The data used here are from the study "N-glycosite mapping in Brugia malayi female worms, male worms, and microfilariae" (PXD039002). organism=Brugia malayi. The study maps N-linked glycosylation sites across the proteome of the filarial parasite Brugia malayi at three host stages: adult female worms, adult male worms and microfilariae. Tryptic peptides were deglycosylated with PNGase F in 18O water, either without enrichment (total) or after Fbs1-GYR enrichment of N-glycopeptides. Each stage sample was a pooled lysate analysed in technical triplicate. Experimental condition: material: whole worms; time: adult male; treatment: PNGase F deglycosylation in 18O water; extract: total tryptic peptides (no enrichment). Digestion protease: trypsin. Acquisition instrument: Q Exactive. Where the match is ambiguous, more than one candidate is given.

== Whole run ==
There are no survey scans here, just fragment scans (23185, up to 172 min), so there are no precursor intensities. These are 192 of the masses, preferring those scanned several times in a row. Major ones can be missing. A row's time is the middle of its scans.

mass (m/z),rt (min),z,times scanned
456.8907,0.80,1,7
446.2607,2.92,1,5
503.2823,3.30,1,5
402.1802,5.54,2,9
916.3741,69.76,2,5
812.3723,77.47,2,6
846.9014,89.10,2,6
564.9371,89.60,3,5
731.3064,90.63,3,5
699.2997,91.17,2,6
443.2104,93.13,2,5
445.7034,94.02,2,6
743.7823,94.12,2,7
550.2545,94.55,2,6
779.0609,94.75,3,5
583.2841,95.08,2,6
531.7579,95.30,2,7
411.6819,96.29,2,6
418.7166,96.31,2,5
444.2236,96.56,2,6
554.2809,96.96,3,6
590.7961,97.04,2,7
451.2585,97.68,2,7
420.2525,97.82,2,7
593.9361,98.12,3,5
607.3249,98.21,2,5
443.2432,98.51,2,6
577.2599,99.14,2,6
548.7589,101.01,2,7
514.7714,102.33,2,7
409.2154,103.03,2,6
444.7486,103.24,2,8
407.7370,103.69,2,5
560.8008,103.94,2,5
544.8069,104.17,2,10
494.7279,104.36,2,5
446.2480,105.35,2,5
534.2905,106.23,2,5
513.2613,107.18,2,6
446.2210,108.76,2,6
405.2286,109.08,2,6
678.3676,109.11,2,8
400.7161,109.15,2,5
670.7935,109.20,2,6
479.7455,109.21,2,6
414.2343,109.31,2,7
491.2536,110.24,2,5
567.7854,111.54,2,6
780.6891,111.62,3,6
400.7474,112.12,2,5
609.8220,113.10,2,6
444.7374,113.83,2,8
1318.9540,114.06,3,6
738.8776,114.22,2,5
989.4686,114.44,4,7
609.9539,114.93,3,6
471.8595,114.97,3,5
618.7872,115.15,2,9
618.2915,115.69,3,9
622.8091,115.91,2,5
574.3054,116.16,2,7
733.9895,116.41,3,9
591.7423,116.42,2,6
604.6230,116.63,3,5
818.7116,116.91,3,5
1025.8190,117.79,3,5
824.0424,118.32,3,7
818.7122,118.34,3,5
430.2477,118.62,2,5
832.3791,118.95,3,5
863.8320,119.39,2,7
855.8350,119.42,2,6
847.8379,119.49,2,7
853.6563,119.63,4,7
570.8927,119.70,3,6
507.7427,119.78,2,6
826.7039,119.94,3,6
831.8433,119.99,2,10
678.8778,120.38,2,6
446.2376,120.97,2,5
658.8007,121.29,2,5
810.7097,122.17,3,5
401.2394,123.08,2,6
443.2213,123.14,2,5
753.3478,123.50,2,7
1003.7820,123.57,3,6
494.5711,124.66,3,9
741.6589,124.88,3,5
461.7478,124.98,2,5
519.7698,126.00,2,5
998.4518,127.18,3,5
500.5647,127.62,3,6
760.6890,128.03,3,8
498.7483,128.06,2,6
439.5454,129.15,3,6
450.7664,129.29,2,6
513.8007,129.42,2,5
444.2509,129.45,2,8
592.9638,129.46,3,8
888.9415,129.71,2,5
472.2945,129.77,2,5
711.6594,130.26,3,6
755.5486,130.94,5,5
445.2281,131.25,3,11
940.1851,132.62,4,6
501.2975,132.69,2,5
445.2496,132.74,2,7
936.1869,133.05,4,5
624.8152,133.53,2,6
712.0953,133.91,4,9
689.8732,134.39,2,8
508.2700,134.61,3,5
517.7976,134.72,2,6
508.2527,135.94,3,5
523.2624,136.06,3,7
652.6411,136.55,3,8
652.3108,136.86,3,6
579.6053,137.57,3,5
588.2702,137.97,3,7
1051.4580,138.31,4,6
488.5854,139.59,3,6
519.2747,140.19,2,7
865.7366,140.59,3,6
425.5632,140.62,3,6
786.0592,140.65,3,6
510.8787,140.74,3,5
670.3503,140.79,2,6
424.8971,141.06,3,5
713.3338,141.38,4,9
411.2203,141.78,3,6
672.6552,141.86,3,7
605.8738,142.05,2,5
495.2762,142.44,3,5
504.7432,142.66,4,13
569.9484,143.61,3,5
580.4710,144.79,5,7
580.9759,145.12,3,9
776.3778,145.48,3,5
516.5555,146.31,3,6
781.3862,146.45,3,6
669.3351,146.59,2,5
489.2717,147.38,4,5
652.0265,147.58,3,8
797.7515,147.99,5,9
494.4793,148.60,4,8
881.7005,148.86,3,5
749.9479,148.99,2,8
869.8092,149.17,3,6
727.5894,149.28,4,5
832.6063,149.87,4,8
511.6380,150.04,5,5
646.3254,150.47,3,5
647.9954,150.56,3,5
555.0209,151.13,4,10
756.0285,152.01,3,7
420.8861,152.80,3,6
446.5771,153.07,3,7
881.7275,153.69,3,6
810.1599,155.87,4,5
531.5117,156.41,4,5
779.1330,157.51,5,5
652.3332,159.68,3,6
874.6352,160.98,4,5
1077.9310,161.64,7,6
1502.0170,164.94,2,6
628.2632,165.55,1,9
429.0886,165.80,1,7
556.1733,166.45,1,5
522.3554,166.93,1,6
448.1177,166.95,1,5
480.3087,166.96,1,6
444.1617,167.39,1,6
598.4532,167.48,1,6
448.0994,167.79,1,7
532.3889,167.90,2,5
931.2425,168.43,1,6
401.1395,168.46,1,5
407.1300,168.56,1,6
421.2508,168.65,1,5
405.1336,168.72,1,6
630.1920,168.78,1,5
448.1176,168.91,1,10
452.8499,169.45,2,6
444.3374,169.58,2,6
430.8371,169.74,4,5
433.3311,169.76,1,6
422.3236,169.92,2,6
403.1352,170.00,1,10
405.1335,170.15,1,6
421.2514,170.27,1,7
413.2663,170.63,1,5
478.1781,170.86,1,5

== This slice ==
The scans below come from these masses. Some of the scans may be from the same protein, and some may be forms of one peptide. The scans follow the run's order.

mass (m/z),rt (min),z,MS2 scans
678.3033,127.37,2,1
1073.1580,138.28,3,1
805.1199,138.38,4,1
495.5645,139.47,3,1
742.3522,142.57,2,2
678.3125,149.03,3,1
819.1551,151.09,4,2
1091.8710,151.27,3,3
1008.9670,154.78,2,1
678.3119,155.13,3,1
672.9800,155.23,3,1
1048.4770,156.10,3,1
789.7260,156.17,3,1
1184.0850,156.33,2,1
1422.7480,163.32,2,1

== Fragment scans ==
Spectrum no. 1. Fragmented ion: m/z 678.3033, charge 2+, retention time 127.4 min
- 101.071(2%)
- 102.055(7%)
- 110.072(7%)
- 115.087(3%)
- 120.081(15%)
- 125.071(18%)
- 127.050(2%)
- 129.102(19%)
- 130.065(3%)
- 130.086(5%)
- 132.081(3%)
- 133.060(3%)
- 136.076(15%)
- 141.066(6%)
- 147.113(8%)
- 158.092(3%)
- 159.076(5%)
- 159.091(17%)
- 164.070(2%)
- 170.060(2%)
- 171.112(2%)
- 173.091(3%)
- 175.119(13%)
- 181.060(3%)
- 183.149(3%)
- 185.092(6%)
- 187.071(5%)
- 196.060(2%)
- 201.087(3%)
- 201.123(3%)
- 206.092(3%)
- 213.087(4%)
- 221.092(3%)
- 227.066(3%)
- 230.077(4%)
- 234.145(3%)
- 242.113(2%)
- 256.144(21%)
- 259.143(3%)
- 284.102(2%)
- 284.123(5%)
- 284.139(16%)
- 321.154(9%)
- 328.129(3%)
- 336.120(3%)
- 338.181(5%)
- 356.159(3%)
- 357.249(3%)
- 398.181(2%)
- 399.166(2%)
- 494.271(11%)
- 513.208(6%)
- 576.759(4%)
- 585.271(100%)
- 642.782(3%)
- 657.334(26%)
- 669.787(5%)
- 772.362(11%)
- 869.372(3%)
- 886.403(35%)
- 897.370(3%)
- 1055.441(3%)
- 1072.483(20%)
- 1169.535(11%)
Peak assignments: 585.271 y9++; 886.403 y7; 657.334 y5; 256.144 internal PW-CO; 1072.483 y8; 159.091 immonium W; 284.139 internal PW; 136.076 immonium Y; 175.119 y1; 494.271 y4; 1169.535 y9; 772.362 y6; 321.154 y2-NH3; 513.208 internal DPWN; 185.092 internal DP-CO; 284.123 b3; 159.076 a2; 669.787 p-NH3++; 338.181 y2; 187.071 b2; 213.087 internal DP; 576.759 y9-NH3++; 230.077 internal ND; 642.782 y10++; 158.092 y1-NH3; 869.372 y7-NH3; 336.120 internal DYG; 221.092 internal YG; 398.181 internal PWN; 399.166 internal DPW
Assignment: ADPWNDYGVYR
Probability: 99%
Source protein: UNC-52/Perlecan, putative (Bm8494, A0A4E9FES7)

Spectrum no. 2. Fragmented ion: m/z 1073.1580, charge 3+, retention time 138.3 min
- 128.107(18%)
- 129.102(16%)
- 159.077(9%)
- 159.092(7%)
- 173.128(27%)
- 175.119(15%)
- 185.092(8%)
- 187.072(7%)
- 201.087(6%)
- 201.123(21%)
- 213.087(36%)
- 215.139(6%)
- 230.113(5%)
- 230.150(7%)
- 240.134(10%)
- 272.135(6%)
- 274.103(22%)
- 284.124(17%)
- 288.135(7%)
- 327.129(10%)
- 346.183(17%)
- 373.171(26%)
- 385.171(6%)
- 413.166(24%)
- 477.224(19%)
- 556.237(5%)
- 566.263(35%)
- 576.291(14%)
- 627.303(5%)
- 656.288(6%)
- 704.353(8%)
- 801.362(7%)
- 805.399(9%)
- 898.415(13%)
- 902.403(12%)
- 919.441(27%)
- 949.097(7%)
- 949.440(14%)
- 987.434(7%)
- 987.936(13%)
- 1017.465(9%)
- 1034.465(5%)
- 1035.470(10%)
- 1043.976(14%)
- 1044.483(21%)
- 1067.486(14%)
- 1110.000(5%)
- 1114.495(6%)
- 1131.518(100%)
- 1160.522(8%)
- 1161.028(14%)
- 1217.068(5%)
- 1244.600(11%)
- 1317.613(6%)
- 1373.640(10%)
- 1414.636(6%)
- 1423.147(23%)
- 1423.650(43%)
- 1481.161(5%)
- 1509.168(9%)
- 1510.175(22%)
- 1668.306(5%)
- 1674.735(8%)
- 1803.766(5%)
Peak assignments: 1131.518 y10; 1423.650 y25++ M+1; 213.087 internal DP; 566.263 y10++; 919.441 y8; 173.128 a2; 373.171 b4; 413.166 internal PDAE; 1423.147 y25++; 274.103 internal TGD; 201.123 b2; 1044.483 b19++ M+1; 477.224 y4; 346.183 y3; 284.124 internal PDA; 175.119 y1; 1043.976 b19++; 1067.486 p-NH3+++; 576.291 y5; 1161.028 y20++ M+1; 898.415 b9; 987.936 b18++ M+1; 902.403 y16++; 1244.600 y11; 1373.640 y12; 240.134 b3-H2O; 327.129 internal PDN; 1035.470 b19-NH3++; 805.399 y7; 159.077 internal TG; 1509.168 y27++; 1160.522 y20++; 1674.735 y15; 185.092 internal DP-CO; 704.353 y6; 187.072 internal DA; 159.092 immonium W; 987.434 b18++; 230.150 a3; 288.135 internal TW; 1414.636 y25-NH3++; 215.139 internal IT; 1114.495 y10-NH3; 656.288 b7; 201.087 internal AE; 272.135 y2-NH3; 1217.068 y21++; 1110.000 y19++; 230.113 internal TQ; 1803.766 y16; 1034.465 y9; 556.237 internal PDNTQ
Assignment: VTGDPDAEITWTKEGEDELPDNTQVMGNR
Probability: 99%
Source protein: UNC-52/Perlecan, putative (Bm8494, A0A4E9FES7)

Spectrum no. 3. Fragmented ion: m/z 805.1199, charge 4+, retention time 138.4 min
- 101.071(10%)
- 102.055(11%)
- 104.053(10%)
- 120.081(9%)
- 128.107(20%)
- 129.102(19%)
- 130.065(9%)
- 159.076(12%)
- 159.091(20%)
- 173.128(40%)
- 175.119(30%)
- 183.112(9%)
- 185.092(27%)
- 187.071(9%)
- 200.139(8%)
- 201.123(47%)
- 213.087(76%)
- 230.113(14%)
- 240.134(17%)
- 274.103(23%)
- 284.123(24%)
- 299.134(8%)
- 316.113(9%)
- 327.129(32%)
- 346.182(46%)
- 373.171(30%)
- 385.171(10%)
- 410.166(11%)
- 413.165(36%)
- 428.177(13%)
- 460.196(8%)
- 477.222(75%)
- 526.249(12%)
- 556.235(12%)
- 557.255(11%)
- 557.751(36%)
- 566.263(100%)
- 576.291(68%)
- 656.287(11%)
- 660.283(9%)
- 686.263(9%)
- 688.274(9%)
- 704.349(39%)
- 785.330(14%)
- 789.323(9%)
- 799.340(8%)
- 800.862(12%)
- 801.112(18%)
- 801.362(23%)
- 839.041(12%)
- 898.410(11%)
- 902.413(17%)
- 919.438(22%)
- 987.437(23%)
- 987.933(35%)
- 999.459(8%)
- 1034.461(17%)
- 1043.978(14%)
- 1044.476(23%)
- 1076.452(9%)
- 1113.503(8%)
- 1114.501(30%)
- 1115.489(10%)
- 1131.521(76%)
Same neutral mass as scan 2, in a different charge state and at about the same time. Recurring here: scan 2's y3, y4, y5, y6, y8, y9, y10 and y10++.
Peak assignments: 566.263 y10++; 213.087 internal DP; 1131.521 y10; 477.222 y4; 576.291 y5; 201.123 b2; 346.182 y3; 173.128 a2; 704.349 y6; 557.751 y10-NH3++; 413.165 internal PDAE; 987.933 b18++ M+1; 327.129 internal PDN; 373.171 b4; 1114.501 y10-NH3; 175.119 y1; 185.092 internal DP-CO; 284.123 internal PDA; 987.437 b18++; 801.362 p-NH3++++ M+2; 1044.476 b19++ M+1; 274.103 internal TGD; 919.438 y8; 159.091 immonium W; 801.112 p-NH3++++ M+1; 902.413 y8-NH3; 240.134 b3-H2O; 1034.461 y9; 1043.978 b19++; 230.113 internal TQ; 785.330 b8; 428.177 internal PDNT; 159.076 internal TG; 526.249 internal PDAEI; 800.862 p-NH3++++; 556.235 internal PDNTQ; 898.410 b9; 102.055 immonium E; 557.255 y10-H2O++; 656.287 b7; 101.071 immonium Q; 104.053 immonium M; 187.071 internal DA; 316.113 internal DAE; 183.112 b2-H2O; 460.196 y4-NH3; 1113.503 y10-H2O; 999.459 b10
Assignment: VTGDPDAEITWTKEGEDELPDNTQVMGNR
Probability: 99%
Source protein: UNC-52/Perlecan, putative (Bm8494, A0A4E9FES7)

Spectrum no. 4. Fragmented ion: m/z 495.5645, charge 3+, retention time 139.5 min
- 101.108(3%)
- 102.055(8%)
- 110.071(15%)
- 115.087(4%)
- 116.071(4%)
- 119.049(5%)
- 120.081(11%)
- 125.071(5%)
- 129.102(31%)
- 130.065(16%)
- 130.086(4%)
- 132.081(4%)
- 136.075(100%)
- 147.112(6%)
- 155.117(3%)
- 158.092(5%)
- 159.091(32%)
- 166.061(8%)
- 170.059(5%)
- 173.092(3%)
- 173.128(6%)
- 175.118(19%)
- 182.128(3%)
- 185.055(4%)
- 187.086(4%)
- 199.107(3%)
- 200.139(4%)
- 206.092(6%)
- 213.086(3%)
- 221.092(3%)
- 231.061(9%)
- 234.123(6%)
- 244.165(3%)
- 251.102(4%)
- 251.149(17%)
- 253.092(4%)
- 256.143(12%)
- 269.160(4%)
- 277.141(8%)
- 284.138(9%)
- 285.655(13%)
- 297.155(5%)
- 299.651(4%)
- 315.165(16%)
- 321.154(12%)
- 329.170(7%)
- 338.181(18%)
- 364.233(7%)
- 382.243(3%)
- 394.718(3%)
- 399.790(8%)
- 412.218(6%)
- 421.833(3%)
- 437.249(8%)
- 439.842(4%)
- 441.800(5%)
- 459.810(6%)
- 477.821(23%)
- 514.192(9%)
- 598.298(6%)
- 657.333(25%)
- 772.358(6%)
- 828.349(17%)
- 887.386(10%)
Against scan 1, this peptide measures about 129.08 Da heavier. The peaks in common include that scan's y1, y2, y5 and y6.
Peak assignments: 136.075 immonium Y; 159.091 immonium W; 657.333 y5; 175.118 y1; 338.181 y2; 828.349 b7; 315.165 b3; 256.143 internal PW-CO; 321.154 y2-NH3; 887.386 y7; 284.138 internal PW; 514.192 internal DPWN[+0.9840]; 231.061 internal N[+0.9840]D; 437.249 y3; 329.170 y5++; 772.358 y6; 598.298 b5; 412.218 b4; 158.092 y1-NH3; 297.155 b3-H2O; 299.651 b5++; 200.139 b2; 213.086 internal DP; 182.128 b2-H2O; 221.092 internal YG; 101.108 a1
Assignment: KADPWN[+0.9840]DYGVYR
Probability: 99%
Source protein: UNC-52/Perlecan, putative (Bm8494, A0A4E9FES7)

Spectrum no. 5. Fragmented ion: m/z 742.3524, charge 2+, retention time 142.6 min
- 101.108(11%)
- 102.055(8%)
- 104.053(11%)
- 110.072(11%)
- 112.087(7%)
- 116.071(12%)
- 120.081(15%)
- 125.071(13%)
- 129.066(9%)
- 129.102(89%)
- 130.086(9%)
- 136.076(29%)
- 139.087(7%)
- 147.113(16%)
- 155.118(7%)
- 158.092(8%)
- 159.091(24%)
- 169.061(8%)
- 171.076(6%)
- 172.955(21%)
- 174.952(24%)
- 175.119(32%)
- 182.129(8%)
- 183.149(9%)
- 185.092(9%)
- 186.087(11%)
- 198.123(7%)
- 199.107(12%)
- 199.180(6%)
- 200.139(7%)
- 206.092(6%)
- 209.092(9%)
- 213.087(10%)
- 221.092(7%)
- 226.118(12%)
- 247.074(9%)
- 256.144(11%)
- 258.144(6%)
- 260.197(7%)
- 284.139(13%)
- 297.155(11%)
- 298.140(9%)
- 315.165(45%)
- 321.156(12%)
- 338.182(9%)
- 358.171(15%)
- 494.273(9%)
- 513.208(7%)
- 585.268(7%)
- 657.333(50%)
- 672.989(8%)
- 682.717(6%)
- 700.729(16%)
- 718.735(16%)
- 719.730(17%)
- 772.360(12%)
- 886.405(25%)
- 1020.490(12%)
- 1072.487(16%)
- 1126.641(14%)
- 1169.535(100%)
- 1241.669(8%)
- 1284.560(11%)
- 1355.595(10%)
Compared with scan 4, the neutral mass is about 0.98 Da lighter. Recurring here: that scan's b2, b3, y1, y2, y5 and y6. Moved by the same mass: that scan's y7 to 886.405.
Peak assignments: 1169.535 y9; 657.333 y5; 315.165 b3; 175.119 y1; 136.076 immonium Y; 886.405 y7; 159.091 immonium W; 1072.487 y8; 284.139 internal PW; 321.156 y2-NH3; 772.360 y6; 297.155 b3-H2O; 101.108 a1; 256.144 internal PW-CO; 1284.560 y10; 213.087 internal DP; 1355.595 y11; 185.092 internal DP-CO; 298.140 b3-NH3; 338.182 y2; 494.273 y4; 182.129 b2-H2O; 158.092 y1-NH3; 513.208 internal DPWN; 112.087 immonium R-NH3; 221.092 internal YG; 585.268 y9++; 200.139 b2
Assignment: KADPWNDYGVYR
Probability: 99%
Source protein: UNC-52/Perlecan, putative (Bm8494, A0A4E9FES7)

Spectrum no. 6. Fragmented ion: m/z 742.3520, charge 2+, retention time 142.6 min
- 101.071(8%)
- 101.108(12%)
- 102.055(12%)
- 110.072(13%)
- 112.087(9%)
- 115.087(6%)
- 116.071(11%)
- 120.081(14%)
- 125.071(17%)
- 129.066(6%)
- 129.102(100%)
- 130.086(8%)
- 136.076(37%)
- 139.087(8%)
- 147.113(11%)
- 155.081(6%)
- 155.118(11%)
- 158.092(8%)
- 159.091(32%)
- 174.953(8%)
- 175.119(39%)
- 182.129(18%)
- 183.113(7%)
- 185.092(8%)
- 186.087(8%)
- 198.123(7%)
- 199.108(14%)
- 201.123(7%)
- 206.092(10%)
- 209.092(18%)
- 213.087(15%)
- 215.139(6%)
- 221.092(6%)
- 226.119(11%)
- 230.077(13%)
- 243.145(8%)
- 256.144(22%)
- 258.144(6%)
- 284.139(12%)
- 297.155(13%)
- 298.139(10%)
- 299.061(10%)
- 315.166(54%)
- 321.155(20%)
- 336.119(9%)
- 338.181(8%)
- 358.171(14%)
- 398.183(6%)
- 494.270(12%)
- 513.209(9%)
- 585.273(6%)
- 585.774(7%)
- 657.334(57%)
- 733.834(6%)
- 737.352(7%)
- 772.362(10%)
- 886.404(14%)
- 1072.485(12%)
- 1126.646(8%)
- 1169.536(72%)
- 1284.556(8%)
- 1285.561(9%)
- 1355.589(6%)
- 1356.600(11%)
Same precursor as scan 5 and at about the same time. Recurring here: that scan's y5, y6, y7, y8, y9, y9++, y10 and y11.
Peak assignments: 1169.536 y9; 657.334 y5; 315.166 b3; 175.119 y1; 136.076 immonium Y; 159.091 immonium W; 256.144 internal PW-CO; 321.155 y2-NH3; 182.129 b2-H2O; 213.087 internal DP; 886.404 y7; 297.155 b3-H2O; 230.077 internal ND; 101.108 a1; 494.270 y4; 1072.485 y8; 284.139 internal PW; 298.139 b3-NH3; 772.362 y6; 336.119 internal DYG; 1285.561 y10 M+1; 112.087 immonium R-NH3; 513.209 internal DPWN; 185.092 internal DP-CO; 338.181 y2; 1284.556 y10; 158.092 y1-NH3; 585.774 y9++ M+1; 183.113 b2-NH3; 585.273 y9++; 398.183 internal PWN; 733.834 p-NH3++; 1355.589 y11; 221.092 internal YG
Assignment: KADPWNDYGVYR
Probability: 99%
Source protein: UNC-52/Perlecan, putative (Bm8494, A0A4E9FES7)

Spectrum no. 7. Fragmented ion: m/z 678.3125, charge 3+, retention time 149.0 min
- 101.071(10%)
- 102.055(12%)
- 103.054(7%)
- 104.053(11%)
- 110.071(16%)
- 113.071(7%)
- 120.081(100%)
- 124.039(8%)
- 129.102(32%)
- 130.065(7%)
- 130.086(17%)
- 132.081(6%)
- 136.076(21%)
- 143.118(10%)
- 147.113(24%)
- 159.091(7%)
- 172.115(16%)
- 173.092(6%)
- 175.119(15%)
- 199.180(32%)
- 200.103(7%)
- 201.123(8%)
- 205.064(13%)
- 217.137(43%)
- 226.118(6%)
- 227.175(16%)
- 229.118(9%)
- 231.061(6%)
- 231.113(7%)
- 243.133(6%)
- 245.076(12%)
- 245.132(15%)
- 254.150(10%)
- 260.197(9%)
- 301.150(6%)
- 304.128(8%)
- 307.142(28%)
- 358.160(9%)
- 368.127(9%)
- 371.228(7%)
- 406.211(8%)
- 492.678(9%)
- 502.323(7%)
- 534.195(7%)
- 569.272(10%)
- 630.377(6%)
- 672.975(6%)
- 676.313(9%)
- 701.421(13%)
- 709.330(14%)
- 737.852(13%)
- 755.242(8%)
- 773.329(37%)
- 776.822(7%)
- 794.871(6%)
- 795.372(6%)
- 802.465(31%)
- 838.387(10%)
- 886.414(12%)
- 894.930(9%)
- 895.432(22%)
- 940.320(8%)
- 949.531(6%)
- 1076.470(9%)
Peak assignments: 120.081 immonium F; 773.329 y6; 199.180 a2; 129.102 y1-H2O; 307.142 y2; 147.113 y1; 136.076 immonium Y; 130.086 y1-NH3; 227.175 b2; 709.330 y6-CH4SO; 886.414 y7; 102.055 immonium E; 104.053 immonium M; 569.272 y4; 1076.470 b9; 368.127 internal GM[+15.9949]Y; 358.160 internal IDE; 406.211 y3
Assignment: LIIDEFDDDAIGM[+15.9949]YVC[+57.0215]K
Probability: 99%
Source protein: UNC-52/Perlecan, putative (Bm8494, A0A4E9FES7)

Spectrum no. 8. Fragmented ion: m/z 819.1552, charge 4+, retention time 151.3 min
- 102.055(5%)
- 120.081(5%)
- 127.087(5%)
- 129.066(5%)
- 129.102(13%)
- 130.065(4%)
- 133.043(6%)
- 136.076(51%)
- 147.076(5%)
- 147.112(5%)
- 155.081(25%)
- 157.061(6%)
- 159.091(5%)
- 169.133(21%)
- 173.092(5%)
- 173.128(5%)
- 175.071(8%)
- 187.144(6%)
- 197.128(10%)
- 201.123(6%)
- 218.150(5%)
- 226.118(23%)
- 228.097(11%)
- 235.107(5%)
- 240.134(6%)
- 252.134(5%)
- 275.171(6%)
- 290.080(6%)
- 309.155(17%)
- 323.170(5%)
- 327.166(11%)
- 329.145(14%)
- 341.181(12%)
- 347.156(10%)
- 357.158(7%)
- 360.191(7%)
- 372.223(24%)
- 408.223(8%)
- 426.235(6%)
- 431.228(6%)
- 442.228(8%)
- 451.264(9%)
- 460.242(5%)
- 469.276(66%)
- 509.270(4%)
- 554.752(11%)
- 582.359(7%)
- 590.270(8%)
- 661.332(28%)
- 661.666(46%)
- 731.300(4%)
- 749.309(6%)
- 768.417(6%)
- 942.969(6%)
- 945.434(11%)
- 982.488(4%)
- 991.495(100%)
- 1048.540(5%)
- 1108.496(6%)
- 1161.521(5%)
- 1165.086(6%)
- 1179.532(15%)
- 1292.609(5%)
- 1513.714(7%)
Peak assignments: 991.495 y19++; 469.276 y5; 136.076 immonium Y; 661.666 y19+++ M+1; 661.332 y19+++; 155.081 internal PG; 372.223 y4; 226.118 internal PGA; 169.133 internal PV-CO; 1179.532 b11; 329.145 b4-H2O; 129.102 y1-H2O; 327.166 internal PGAT; 945.434 b9; 228.097 b3-H2O; 347.156 b4; 197.128 internal PV; 175.071 b2; 442.228 y9++; 582.359 y6; 360.191 internal PVY; 357.158 internal C[+57.0215]PV; 275.171 y3; 942.969 y18++; 201.123 y2-NH3; 290.080 internal EC[+57.0215]; 157.061 b2-H2O; 749.309 b7; 1165.086 y22++; 1108.496 b10; 431.228 internal PVYA; 133.043 immonium C(cam); 768.417 y8; 426.235 internal PGATV; 252.134 internal PPG; 159.091 immonium W; 129.066 internal GA; 218.150 y2; 1161.521 b11-H2O; 102.055 immonium E; 460.242 b5; 1292.609 b12; 323.170 internal PPGA; 147.112 y1; 173.092 internal AT; 235.107 internal YA; 127.087 internal PG-CO; 147.076 a2; 982.488 y19-H2O++; 731.300 b7-H2O
Assignment: SSATIEC[+57.0215]PVYAIPGATVTWEKEDGELPPGAK
Probability: 99%
Source protein: UNC-52/Perlecan, putative (Bm8494, A0A4E9FES7)

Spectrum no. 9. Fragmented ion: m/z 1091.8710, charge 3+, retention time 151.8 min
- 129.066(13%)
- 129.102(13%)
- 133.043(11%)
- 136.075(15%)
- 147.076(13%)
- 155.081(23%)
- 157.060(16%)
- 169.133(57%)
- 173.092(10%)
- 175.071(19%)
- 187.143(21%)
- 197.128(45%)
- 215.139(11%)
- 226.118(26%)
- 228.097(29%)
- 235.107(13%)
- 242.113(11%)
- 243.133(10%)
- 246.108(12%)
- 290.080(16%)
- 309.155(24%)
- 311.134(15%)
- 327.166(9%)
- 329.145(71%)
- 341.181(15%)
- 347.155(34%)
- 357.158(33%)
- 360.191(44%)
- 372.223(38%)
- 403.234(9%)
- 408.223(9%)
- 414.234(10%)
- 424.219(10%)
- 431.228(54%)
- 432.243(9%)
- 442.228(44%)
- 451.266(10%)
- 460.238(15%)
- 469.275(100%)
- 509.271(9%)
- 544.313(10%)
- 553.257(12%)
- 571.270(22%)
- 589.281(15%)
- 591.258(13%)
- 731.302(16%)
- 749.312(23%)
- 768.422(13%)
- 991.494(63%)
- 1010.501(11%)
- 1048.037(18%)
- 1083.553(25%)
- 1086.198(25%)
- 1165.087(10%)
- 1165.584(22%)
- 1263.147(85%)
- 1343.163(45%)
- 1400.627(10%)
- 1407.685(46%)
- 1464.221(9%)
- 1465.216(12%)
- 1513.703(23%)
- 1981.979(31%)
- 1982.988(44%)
The same neutral mass as scan 8, at another charge and at about the same time. Recurring here: scan 8's b5, b7, y4, y5, y8, y9++, y19++ and y22++.
Peak assignments: 469.275 y5; 1263.147 y24++; 329.145 b4-H2O; 991.494 y19++; 169.133 internal PV-CO; 431.228 internal PVYA; 1407.685 y26++; 1343.163 y25++; 197.128 internal PV; 442.228 y9++; 360.191 internal PVY; 1982.988 y19 M+1; 372.223 y4; 347.155 b4; 357.158 internal C[+57.0215]PV; 1981.979 y19; 228.097 b3-H2O; 226.118 internal PGA; 1083.553 y21++; 1086.198 p-NH3+++; 749.312 b7; 155.081 internal PG; 1165.584 y22++ M+1; 571.270 b6-H2O; 187.143 internal TI-CO; 175.071 b2; 1048.037 y20++; 157.060 b2-H2O; 290.080 internal EC[+57.0215]; 731.302 b7-H2O; 589.281 b6; 460.238 b5; 136.075 immonium Y; 235.107 internal YA; 147.076 a2; 129.102 y1-H2O; 129.066 internal GA; 768.422 y8; 246.108 b3; 133.043 immonium C(cam); 215.139 internal TI; 243.133 internal IE; 1165.087 y22++; 544.313 internal PVYAI; 173.092 internal AT; 327.166 internal PGAT; 432.243 a5; 1464.221 y27++
Assignment: SSATIEC[+57.0215]PVYAIPGATVTWEKEDGELPPGAK
Probability: 90%
Source protein: UNC-52/Perlecan, putative (Bm8494, A0A4E9FES7)

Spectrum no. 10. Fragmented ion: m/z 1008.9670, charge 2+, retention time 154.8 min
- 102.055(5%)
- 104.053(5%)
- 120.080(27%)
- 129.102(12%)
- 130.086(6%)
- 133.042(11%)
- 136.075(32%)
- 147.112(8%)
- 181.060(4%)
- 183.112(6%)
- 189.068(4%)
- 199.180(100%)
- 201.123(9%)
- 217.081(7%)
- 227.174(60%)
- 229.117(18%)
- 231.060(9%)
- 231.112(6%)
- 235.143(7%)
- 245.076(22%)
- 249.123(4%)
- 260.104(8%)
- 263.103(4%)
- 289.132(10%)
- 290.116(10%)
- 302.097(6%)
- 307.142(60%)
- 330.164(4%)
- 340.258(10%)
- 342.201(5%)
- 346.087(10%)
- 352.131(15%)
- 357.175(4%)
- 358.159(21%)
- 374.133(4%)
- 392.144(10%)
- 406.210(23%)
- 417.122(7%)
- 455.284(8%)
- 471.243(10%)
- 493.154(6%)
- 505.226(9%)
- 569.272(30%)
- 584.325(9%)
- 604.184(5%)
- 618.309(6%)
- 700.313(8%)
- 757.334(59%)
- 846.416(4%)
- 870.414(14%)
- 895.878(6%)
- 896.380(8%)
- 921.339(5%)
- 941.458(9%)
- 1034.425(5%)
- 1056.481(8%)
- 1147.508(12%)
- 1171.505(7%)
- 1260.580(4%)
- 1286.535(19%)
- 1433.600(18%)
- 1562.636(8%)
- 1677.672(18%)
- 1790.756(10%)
Against scan 7, the neutral mass is about 16.00 Da lighter. The peaks in common include that scan's b2, y1, y2, y3 and y4. Moved by the same mass: that scan's y6 to 757.334, y7 to 870.414.
Peak assignments: 199.180 a2; 227.174 b2; 307.142 y2; 757.334 y6; 136.075 immonium Y; 569.272 y4; 120.080 immonium F; 406.210 y3; 245.076 internal DE; 358.159 internal IDE; 1286.535 y11; 1677.672 y14; 1433.600 y12; 229.117 internal ID; 352.131 internal GMY; 870.414 y7; 129.102 y1-H2O; 1147.508 b10; 133.042 immonium C(cam); 346.087 internal DDD; 289.132 y2-H2O; 1790.756 y15; 471.243 internal IIDE; 290.116 y2-NH3; 340.258 b3; 392.144 internal DEF; 201.123 internal ID-CO; 584.325 b5; 231.060 internal DD; 505.226 internal IDEF; 941.458 y8; 1562.636 y13; 700.313 y5; 455.284 b4; 260.104 internal VC[+57.0215]; 896.380 y15++ M+1; 147.112 y1; 1056.481 y9; 217.081 internal DE-CO; 1171.505 y10; 417.122 internal DDDA; 895.878 y15++; 493.154 internal FDDD; 130.086 y1-NH3; 302.097 internal DDA; 342.201 internal IID; 102.055 immonium E; 104.053 immonium M; 846.416 b7; 357.175 internal DAIG; 263.103 internal FD; 189.068 internal GM; 374.133 internal DEF-H2O
Assignment: LIIDEFDDDAIGMYVC[+57.0215]K
Probability: 99%
Source protein: UNC-52/Perlecan, putative (Bm8494, A0A4E9FES7)

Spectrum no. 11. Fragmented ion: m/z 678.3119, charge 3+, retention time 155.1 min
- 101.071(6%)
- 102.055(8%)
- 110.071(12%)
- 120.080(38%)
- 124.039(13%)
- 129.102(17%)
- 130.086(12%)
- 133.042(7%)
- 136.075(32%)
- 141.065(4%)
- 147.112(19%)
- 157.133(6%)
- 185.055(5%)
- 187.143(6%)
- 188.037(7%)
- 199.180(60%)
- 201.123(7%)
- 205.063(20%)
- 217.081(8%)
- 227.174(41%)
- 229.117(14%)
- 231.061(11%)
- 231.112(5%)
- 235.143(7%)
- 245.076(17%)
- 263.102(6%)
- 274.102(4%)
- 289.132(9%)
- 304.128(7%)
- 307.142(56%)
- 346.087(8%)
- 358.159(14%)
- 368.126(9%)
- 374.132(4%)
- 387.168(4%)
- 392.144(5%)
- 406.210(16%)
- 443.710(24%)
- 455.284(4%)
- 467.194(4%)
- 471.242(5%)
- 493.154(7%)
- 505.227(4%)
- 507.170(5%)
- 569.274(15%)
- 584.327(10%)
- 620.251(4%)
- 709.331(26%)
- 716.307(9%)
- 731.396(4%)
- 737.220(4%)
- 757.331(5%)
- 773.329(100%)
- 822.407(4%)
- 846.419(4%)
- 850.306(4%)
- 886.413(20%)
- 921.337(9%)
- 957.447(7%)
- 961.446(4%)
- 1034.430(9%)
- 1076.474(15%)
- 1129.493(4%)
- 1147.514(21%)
The same precursor as scan 7, but 6 min later. The peaks in common include that scan's b2, b9, y1, y2, y3, y4, y6 and y7.
Peak assignments: 773.329 y6; 199.180 a2; 307.142 y2; 227.174 b2; 120.080 immonium F; 136.075 immonium Y; 709.331 y6-CH4SO; 443.710 y7++; 1147.514 b10; 205.063 internal GM[+15.9949]; 886.413 y7; 147.112 y1; 245.076 internal DE; 129.102 y1-H2O; 406.210 y3; 1076.474 b9; 569.274 y4; 229.117 internal ID; 358.159 internal IDE; 130.086 y1-NH3; 231.061 internal DD; 584.327 b5; 716.307 y5; 368.126 internal GM[+15.9949]Y; 289.132 y2-H2O; 346.087 internal DDD; 217.081 internal DE-CO; 102.055 immonium E; 201.123 internal ID-CO; 957.447 y8; 493.154 internal FDDD; 133.042 immonium C(cam); 263.102 internal FD; 471.242 internal IIDE; 392.144 internal DEF; 507.170 internal DEFD; 961.446 b8; 455.284 b4; 387.168 y6++; 374.132 internal DEF-H2O; 846.419 b7; 1129.493 b10-H2O; 505.227 internal IDEF; 731.396 b6; 467.194 internal GM[+15.9949]YV
Assignment: LIIDEFDDDAIGM[+15.9949]YVC[+57.0215]K
Probability: 99%
Source protein: UNC-52/Perlecan, putative (Bm8494, A0A4E9FES7)

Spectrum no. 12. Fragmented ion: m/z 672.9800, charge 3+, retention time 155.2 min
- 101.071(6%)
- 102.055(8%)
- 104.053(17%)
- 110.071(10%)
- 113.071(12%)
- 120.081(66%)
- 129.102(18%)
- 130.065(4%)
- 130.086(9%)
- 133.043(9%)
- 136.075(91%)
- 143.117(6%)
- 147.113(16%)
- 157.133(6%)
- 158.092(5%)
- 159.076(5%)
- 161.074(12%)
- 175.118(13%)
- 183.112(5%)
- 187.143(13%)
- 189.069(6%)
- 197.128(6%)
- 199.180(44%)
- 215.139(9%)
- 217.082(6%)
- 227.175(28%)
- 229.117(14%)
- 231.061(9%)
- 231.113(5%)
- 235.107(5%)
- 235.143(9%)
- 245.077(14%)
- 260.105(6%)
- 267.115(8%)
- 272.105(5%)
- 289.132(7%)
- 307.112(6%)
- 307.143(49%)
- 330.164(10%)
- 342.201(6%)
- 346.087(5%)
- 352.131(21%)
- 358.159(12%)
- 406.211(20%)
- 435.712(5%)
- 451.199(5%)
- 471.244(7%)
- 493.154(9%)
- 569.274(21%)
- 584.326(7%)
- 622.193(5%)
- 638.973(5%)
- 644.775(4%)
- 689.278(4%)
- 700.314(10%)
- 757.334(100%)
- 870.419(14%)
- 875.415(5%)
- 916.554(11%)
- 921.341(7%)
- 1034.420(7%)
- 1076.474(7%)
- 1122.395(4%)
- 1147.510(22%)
The same neutral mass as scan 10, in a different charge state and at about the same time. Shared peaks include that scan's b10, y1, y2, y3, y4, y5, y6 and y7.
Peak assignments: 757.334 y6; 136.075 immonium Y; 120.081 immonium F; 307.143 y2; 199.180 a2; 227.175 b2; 1147.510 b10; 569.274 y4; 352.131 internal GMY; 406.211 y3; 129.102 y1-H2O; 104.053 immonium M; 147.113 y1; 870.419 y7; 229.117 internal ID; 245.077 internal DE; 358.159 internal IDE; 161.074 internal GM-CO; 700.314 y5; 493.154 internal FDDD; 231.061 internal DD; 130.086 y1-NH3; 133.043 immonium C(cam); 102.055 immonium E; 471.244 internal IIDE; 1076.474 b9; 584.326 b5; 289.132 y2-H2O; 342.201 internal IID; 189.069 internal GM; 217.082 internal DE-CO; 260.105 internal VC[+57.0215]; 435.712 y7++; 451.199 internal GMYV; 346.087 internal DDD
Assignment: LIIDEFDDDAIGMYVC[+57.0215]K
Probability: 99%
Source protein: UNC-52/Perlecan, putative (Bm8494, A0A4E9FES7)

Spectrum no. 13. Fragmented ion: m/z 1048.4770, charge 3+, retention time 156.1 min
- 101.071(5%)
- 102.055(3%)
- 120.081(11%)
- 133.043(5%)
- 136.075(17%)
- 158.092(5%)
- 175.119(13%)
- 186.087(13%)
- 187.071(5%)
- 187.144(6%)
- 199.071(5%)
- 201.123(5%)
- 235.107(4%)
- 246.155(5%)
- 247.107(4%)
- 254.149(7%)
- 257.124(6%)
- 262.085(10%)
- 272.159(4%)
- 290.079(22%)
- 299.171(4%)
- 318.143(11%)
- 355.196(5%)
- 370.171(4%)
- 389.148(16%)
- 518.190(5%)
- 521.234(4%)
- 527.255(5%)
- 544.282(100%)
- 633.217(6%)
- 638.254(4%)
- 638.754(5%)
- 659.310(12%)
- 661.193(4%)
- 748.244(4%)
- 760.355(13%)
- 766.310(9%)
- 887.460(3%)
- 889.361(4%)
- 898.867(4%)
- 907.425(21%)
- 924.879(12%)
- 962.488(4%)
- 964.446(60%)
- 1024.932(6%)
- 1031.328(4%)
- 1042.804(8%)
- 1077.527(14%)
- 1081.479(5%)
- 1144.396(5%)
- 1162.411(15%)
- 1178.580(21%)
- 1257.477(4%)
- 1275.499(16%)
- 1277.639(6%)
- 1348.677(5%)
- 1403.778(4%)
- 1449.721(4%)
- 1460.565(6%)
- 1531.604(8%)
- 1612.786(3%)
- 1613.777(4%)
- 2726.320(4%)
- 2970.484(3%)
Peak assignments: 544.282 y5; 964.446 y9; 290.079 b2; 907.425 y8; 1178.580 y11; 136.075 immonium Y; 389.148 b3; 1275.499 b11; 1162.411 b10; 1077.527 y10; 175.119 y1; 760.355 y7; 186.087 internal GQ; 659.310 y6; 120.081 immonium F; 262.085 a2; 1042.804 p-NH3+++; 1531.604 b14; 254.149 internal TAV-H2O; 1277.639 y12; 633.217 b5; 1460.565 b13; 257.124 internal GQA; 246.155 y2; 527.255 y5-NH3; 133.043 a1; 158.092 y1-NH3; 1348.677 y13; 101.071 immonium Q; 518.190 b4; 187.071 internal GE; 201.123 internal VT; 1144.396 b10-H2O; 748.244 b6; 1257.477 b11-H2O; 1031.328 b9-H2O; 1449.721 y14; 299.171 internal IGQ; 370.171 internal PSNA; 1613.777 y15 M+1; 272.159 internal TAV; 235.107 internal AY; 1612.786 y15; 102.055 immonium E
Assignment: C[+57.0215]EVEDDDGELIGQAYTAVTIGFTDPSNAR
Probability: 99%
Source protein: UNC-52/Perlecan, putative (Bm8494, A0A4E9FES7)

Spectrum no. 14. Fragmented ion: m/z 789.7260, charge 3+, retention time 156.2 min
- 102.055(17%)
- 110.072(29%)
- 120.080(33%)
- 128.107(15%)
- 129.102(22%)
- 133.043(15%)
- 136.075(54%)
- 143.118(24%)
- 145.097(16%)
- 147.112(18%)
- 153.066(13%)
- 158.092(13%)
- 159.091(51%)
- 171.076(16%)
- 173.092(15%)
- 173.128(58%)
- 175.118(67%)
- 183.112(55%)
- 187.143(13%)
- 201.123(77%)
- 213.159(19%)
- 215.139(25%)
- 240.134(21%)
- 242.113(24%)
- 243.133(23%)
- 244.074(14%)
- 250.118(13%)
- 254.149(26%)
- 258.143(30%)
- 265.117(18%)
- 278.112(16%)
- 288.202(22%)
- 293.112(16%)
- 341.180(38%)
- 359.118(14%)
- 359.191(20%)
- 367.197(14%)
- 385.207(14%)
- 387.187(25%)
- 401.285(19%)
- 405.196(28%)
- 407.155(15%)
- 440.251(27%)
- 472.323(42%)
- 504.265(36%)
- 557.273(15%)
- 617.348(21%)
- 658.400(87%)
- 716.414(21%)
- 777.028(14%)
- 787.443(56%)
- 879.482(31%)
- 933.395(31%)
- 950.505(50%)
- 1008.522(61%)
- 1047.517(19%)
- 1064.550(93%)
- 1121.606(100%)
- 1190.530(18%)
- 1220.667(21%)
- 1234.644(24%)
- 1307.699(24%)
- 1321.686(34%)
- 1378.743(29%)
Peak assignments: 1064.550 y8; 658.400 y5; 175.118 y1; 787.443 y6; 136.075 immonium Y; 159.091 immonium W; 950.505 y7; 472.323 y4; 1321.686 y11; 933.395 b9; 258.143 internal ISG; 387.187 internal TVEG; 215.139 b2; 1234.644 y10; 288.202 y2; 240.134 internal ISG-H2O; 1047.517 y8-NH3; 401.285 y3; 1190.530 b12; 102.055 immonium E; 133.043 immonium C(cam); 407.155 internal NYE; 557.273 b5-H2O; 359.118 internal EGGD; 158.092 y1-NH3; 187.143 a2
Assignment: LTC[+57.0215]TVEGGDISGINYEWALLR
Probability: 99%
Source protein: UNC-52/Perlecan, putative (Bm8494, A0A4E9FES7)
Likely also present: VTASVLEYVLVEEK/2 at m/z 789.94, with 147.112 y1; 201.123 b2; 359.191 b4; 405.196 y3; 504.265 y4; 617.348 y5; 716.414 y6; 879.482 y7; 1008.522 y8; 1121.606 y9; 1220.667 y10; 1307.699 y11; 1378.743 y12

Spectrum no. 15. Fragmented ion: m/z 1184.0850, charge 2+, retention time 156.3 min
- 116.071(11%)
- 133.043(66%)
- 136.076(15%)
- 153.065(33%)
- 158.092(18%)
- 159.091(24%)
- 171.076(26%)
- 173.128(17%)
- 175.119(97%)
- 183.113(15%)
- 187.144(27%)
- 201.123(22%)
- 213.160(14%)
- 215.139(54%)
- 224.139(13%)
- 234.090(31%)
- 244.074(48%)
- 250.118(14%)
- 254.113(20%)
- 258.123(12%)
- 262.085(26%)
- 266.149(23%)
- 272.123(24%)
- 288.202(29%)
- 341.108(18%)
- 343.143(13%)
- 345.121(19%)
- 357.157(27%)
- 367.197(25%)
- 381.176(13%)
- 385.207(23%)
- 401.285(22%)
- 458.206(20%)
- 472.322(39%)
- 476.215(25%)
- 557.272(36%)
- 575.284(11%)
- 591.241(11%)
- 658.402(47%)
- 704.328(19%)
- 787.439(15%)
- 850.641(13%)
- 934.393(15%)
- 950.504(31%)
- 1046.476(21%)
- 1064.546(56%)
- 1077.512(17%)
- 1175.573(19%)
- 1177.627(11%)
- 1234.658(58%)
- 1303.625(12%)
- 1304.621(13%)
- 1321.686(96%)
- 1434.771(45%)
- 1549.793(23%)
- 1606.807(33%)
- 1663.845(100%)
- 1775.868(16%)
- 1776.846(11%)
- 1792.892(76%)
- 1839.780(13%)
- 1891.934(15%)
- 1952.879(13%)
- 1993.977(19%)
The same neutral mass as scan 14, at another charge and at about the same time. Recurring here: that scan's y3, y4, y5, y6, y7, y8, y10 and y11.
Peak assignments: 1663.845 y15; 175.119 y1; 1321.686 y11; 1792.892 y16; 133.043 immonium C(cam); 1234.658 y10; 1064.546 y8; 215.139 b2; 244.074 internal TC[+57.0215]-H2O; 658.402 y5; 1434.771 y12; 472.322 y4; 557.272 b5-H2O; 1606.807 y14; 234.090 internal TC[+57.0215]-CO; 950.504 y7; 288.202 y2; 187.144 a2; 357.157 b3-H2O; 262.085 internal TC[+57.0215]; 476.215 b4; 159.091 immonium W; 1549.793 y13; 201.123 internal TV; 401.285 y3; 1046.476 b10; 458.206 b4-H2O; 704.328 b6; 1175.573 p-NH3++; 158.092 y1-NH3; 173.128 internal TV-CO; 1775.868 y16-NH3; 136.076 immonium Y; 787.439 y6; 183.113 internal TV-H2O; 1891.934 y17; 1304.621 b13 M+1; 1303.625 b13; 258.123 internal WA; 575.284 b5; 1177.627 y9
Assignment: LTC[+57.0215]TVEGGDISGINYEWALLR
Probability: 99%
Source protein: UNC-52/Perlecan, putative (Bm8494, A0A4E9FES7)

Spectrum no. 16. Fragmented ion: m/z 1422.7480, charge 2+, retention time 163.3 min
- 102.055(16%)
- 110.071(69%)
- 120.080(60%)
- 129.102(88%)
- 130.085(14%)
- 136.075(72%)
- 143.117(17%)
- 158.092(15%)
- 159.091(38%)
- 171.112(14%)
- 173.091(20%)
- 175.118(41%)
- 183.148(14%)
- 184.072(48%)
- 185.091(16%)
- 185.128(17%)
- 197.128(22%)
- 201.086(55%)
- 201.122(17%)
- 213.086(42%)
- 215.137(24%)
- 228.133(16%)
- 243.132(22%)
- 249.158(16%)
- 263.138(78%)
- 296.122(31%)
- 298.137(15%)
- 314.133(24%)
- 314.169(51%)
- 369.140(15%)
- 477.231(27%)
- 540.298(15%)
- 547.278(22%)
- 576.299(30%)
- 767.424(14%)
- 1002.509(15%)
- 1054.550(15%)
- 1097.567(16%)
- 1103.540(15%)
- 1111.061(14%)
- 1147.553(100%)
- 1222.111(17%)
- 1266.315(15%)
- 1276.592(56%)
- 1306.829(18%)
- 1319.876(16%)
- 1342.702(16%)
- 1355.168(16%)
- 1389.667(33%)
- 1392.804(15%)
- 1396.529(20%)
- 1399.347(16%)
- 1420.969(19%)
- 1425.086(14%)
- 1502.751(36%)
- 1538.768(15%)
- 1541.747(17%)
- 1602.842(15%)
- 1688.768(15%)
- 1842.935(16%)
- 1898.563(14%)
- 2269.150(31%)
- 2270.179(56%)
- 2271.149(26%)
Peak assignments: 1147.553 y11; 136.075 immonium Y; 1276.592 y12; 201.086 b2; 314.169 b3; 175.118 y1; 1502.751 y14; 1389.667 y13; 2269.150 y21; 296.122 internal PDT-H2O; 576.299 b5; 477.231 b4; 314.133 internal PDT; 547.278 y5; 173.091 a2; 1097.567 b10-H2O; 102.055 immonium E; 1342.702 b12; 1002.509 b9; 158.092 y1-NH3; 540.298 internal PDTII
Assignment: AEIYVPDTIIQVLLEPSSESISLGDR
Probability: 90%
Source protein: UNC-52/Perlecan, putative (Bm8494, A0A4E9FES7)

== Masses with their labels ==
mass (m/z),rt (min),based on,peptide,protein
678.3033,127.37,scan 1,ADPWNDYGVYR,"UNC-52/Perlecan, putative (A0A4E9FES7)"
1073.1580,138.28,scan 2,VTGDPDAEITWTKEGEDELPDNTQVMGNR,"UNC-52/Perlecan, putative (A0A4E9FES7)"
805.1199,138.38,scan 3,VTGDPDAEITWTKEGEDELPDNTQVMGNR,"UNC-52/Perlecan, putative (A0A4E9FES7)"
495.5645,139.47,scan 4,KADPWN[+0.9840]DYGVYR,"UNC-52/Perlecan, putative (A0A4E9FES7)"
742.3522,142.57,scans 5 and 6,KADPWNDYGVYR,"UNC-52/Perlecan, putative (A0A4E9FES7)"
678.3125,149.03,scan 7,LIIDEFDDDAIGM[+15.9949]YVC[+57.0215]K,"UNC-52/Perlecan, putative (A0A4E9FES7)"
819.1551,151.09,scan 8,SSATIEC[+57.0215]PVYAIPGATVTWEKEDGELPPGAK,"UNC-52/Perlecan, putative (A0A4E9FES7)"
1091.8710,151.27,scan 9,SSATIEC[+57.0215]PVYAIPGATVTWEKEDGELPPGAK,"UNC-52/Perlecan, putative (A0A4E9FES7)"
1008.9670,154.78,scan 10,LIIDEFDDDAIGMYVC[+57.0215]K,"UNC-52/Perlecan, putative (A0A4E9FES7)"
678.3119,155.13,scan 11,LIIDEFDDDAIGM[+15.9949]YVC[+57.0215]K,"UNC-52/Perlecan, putative (A0A4E9FES7)"
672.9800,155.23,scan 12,LIIDEFDDDAIGMYVC[+57.0215]K,"UNC-52/Perlecan, putative (A0A4E9FES7)"
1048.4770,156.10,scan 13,C[+57.0215]EVEDDDGELIGQAYTAVTIGFTDPSNAR,"UNC-52/Perlecan, putative (A0A4E9FES7)"
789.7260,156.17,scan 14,LTC[+57.0215]TVEGGDISGINYEWALLR,"UNC-52/Perlecan, putative (A0A4E9FES7)"
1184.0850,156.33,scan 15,LTC[+57.0215]TVEGGDISGINYEWALLR,"UNC-52/Perlecan, putative (A0A4E9FES7)"
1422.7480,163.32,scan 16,AEIYVPDTIIQVLLEPSSESISLGDR,"UNC-52/Perlecan, putative (A0A4E9FES7)"

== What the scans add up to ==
- Scans 1, 2, 3, 4, 5, 6, 7, 8, 9, 10, 11, 12, 13, 14, 15 and 16: 8 peptides of UNC-52/Perlecan, putative (Bm8494, A0A4E9FES7). These scans cover residues 2287-2307, 2325-2365, 2373-2403, 2409-2425, 2439-2464 and 2471-2499 of its 3391 residues.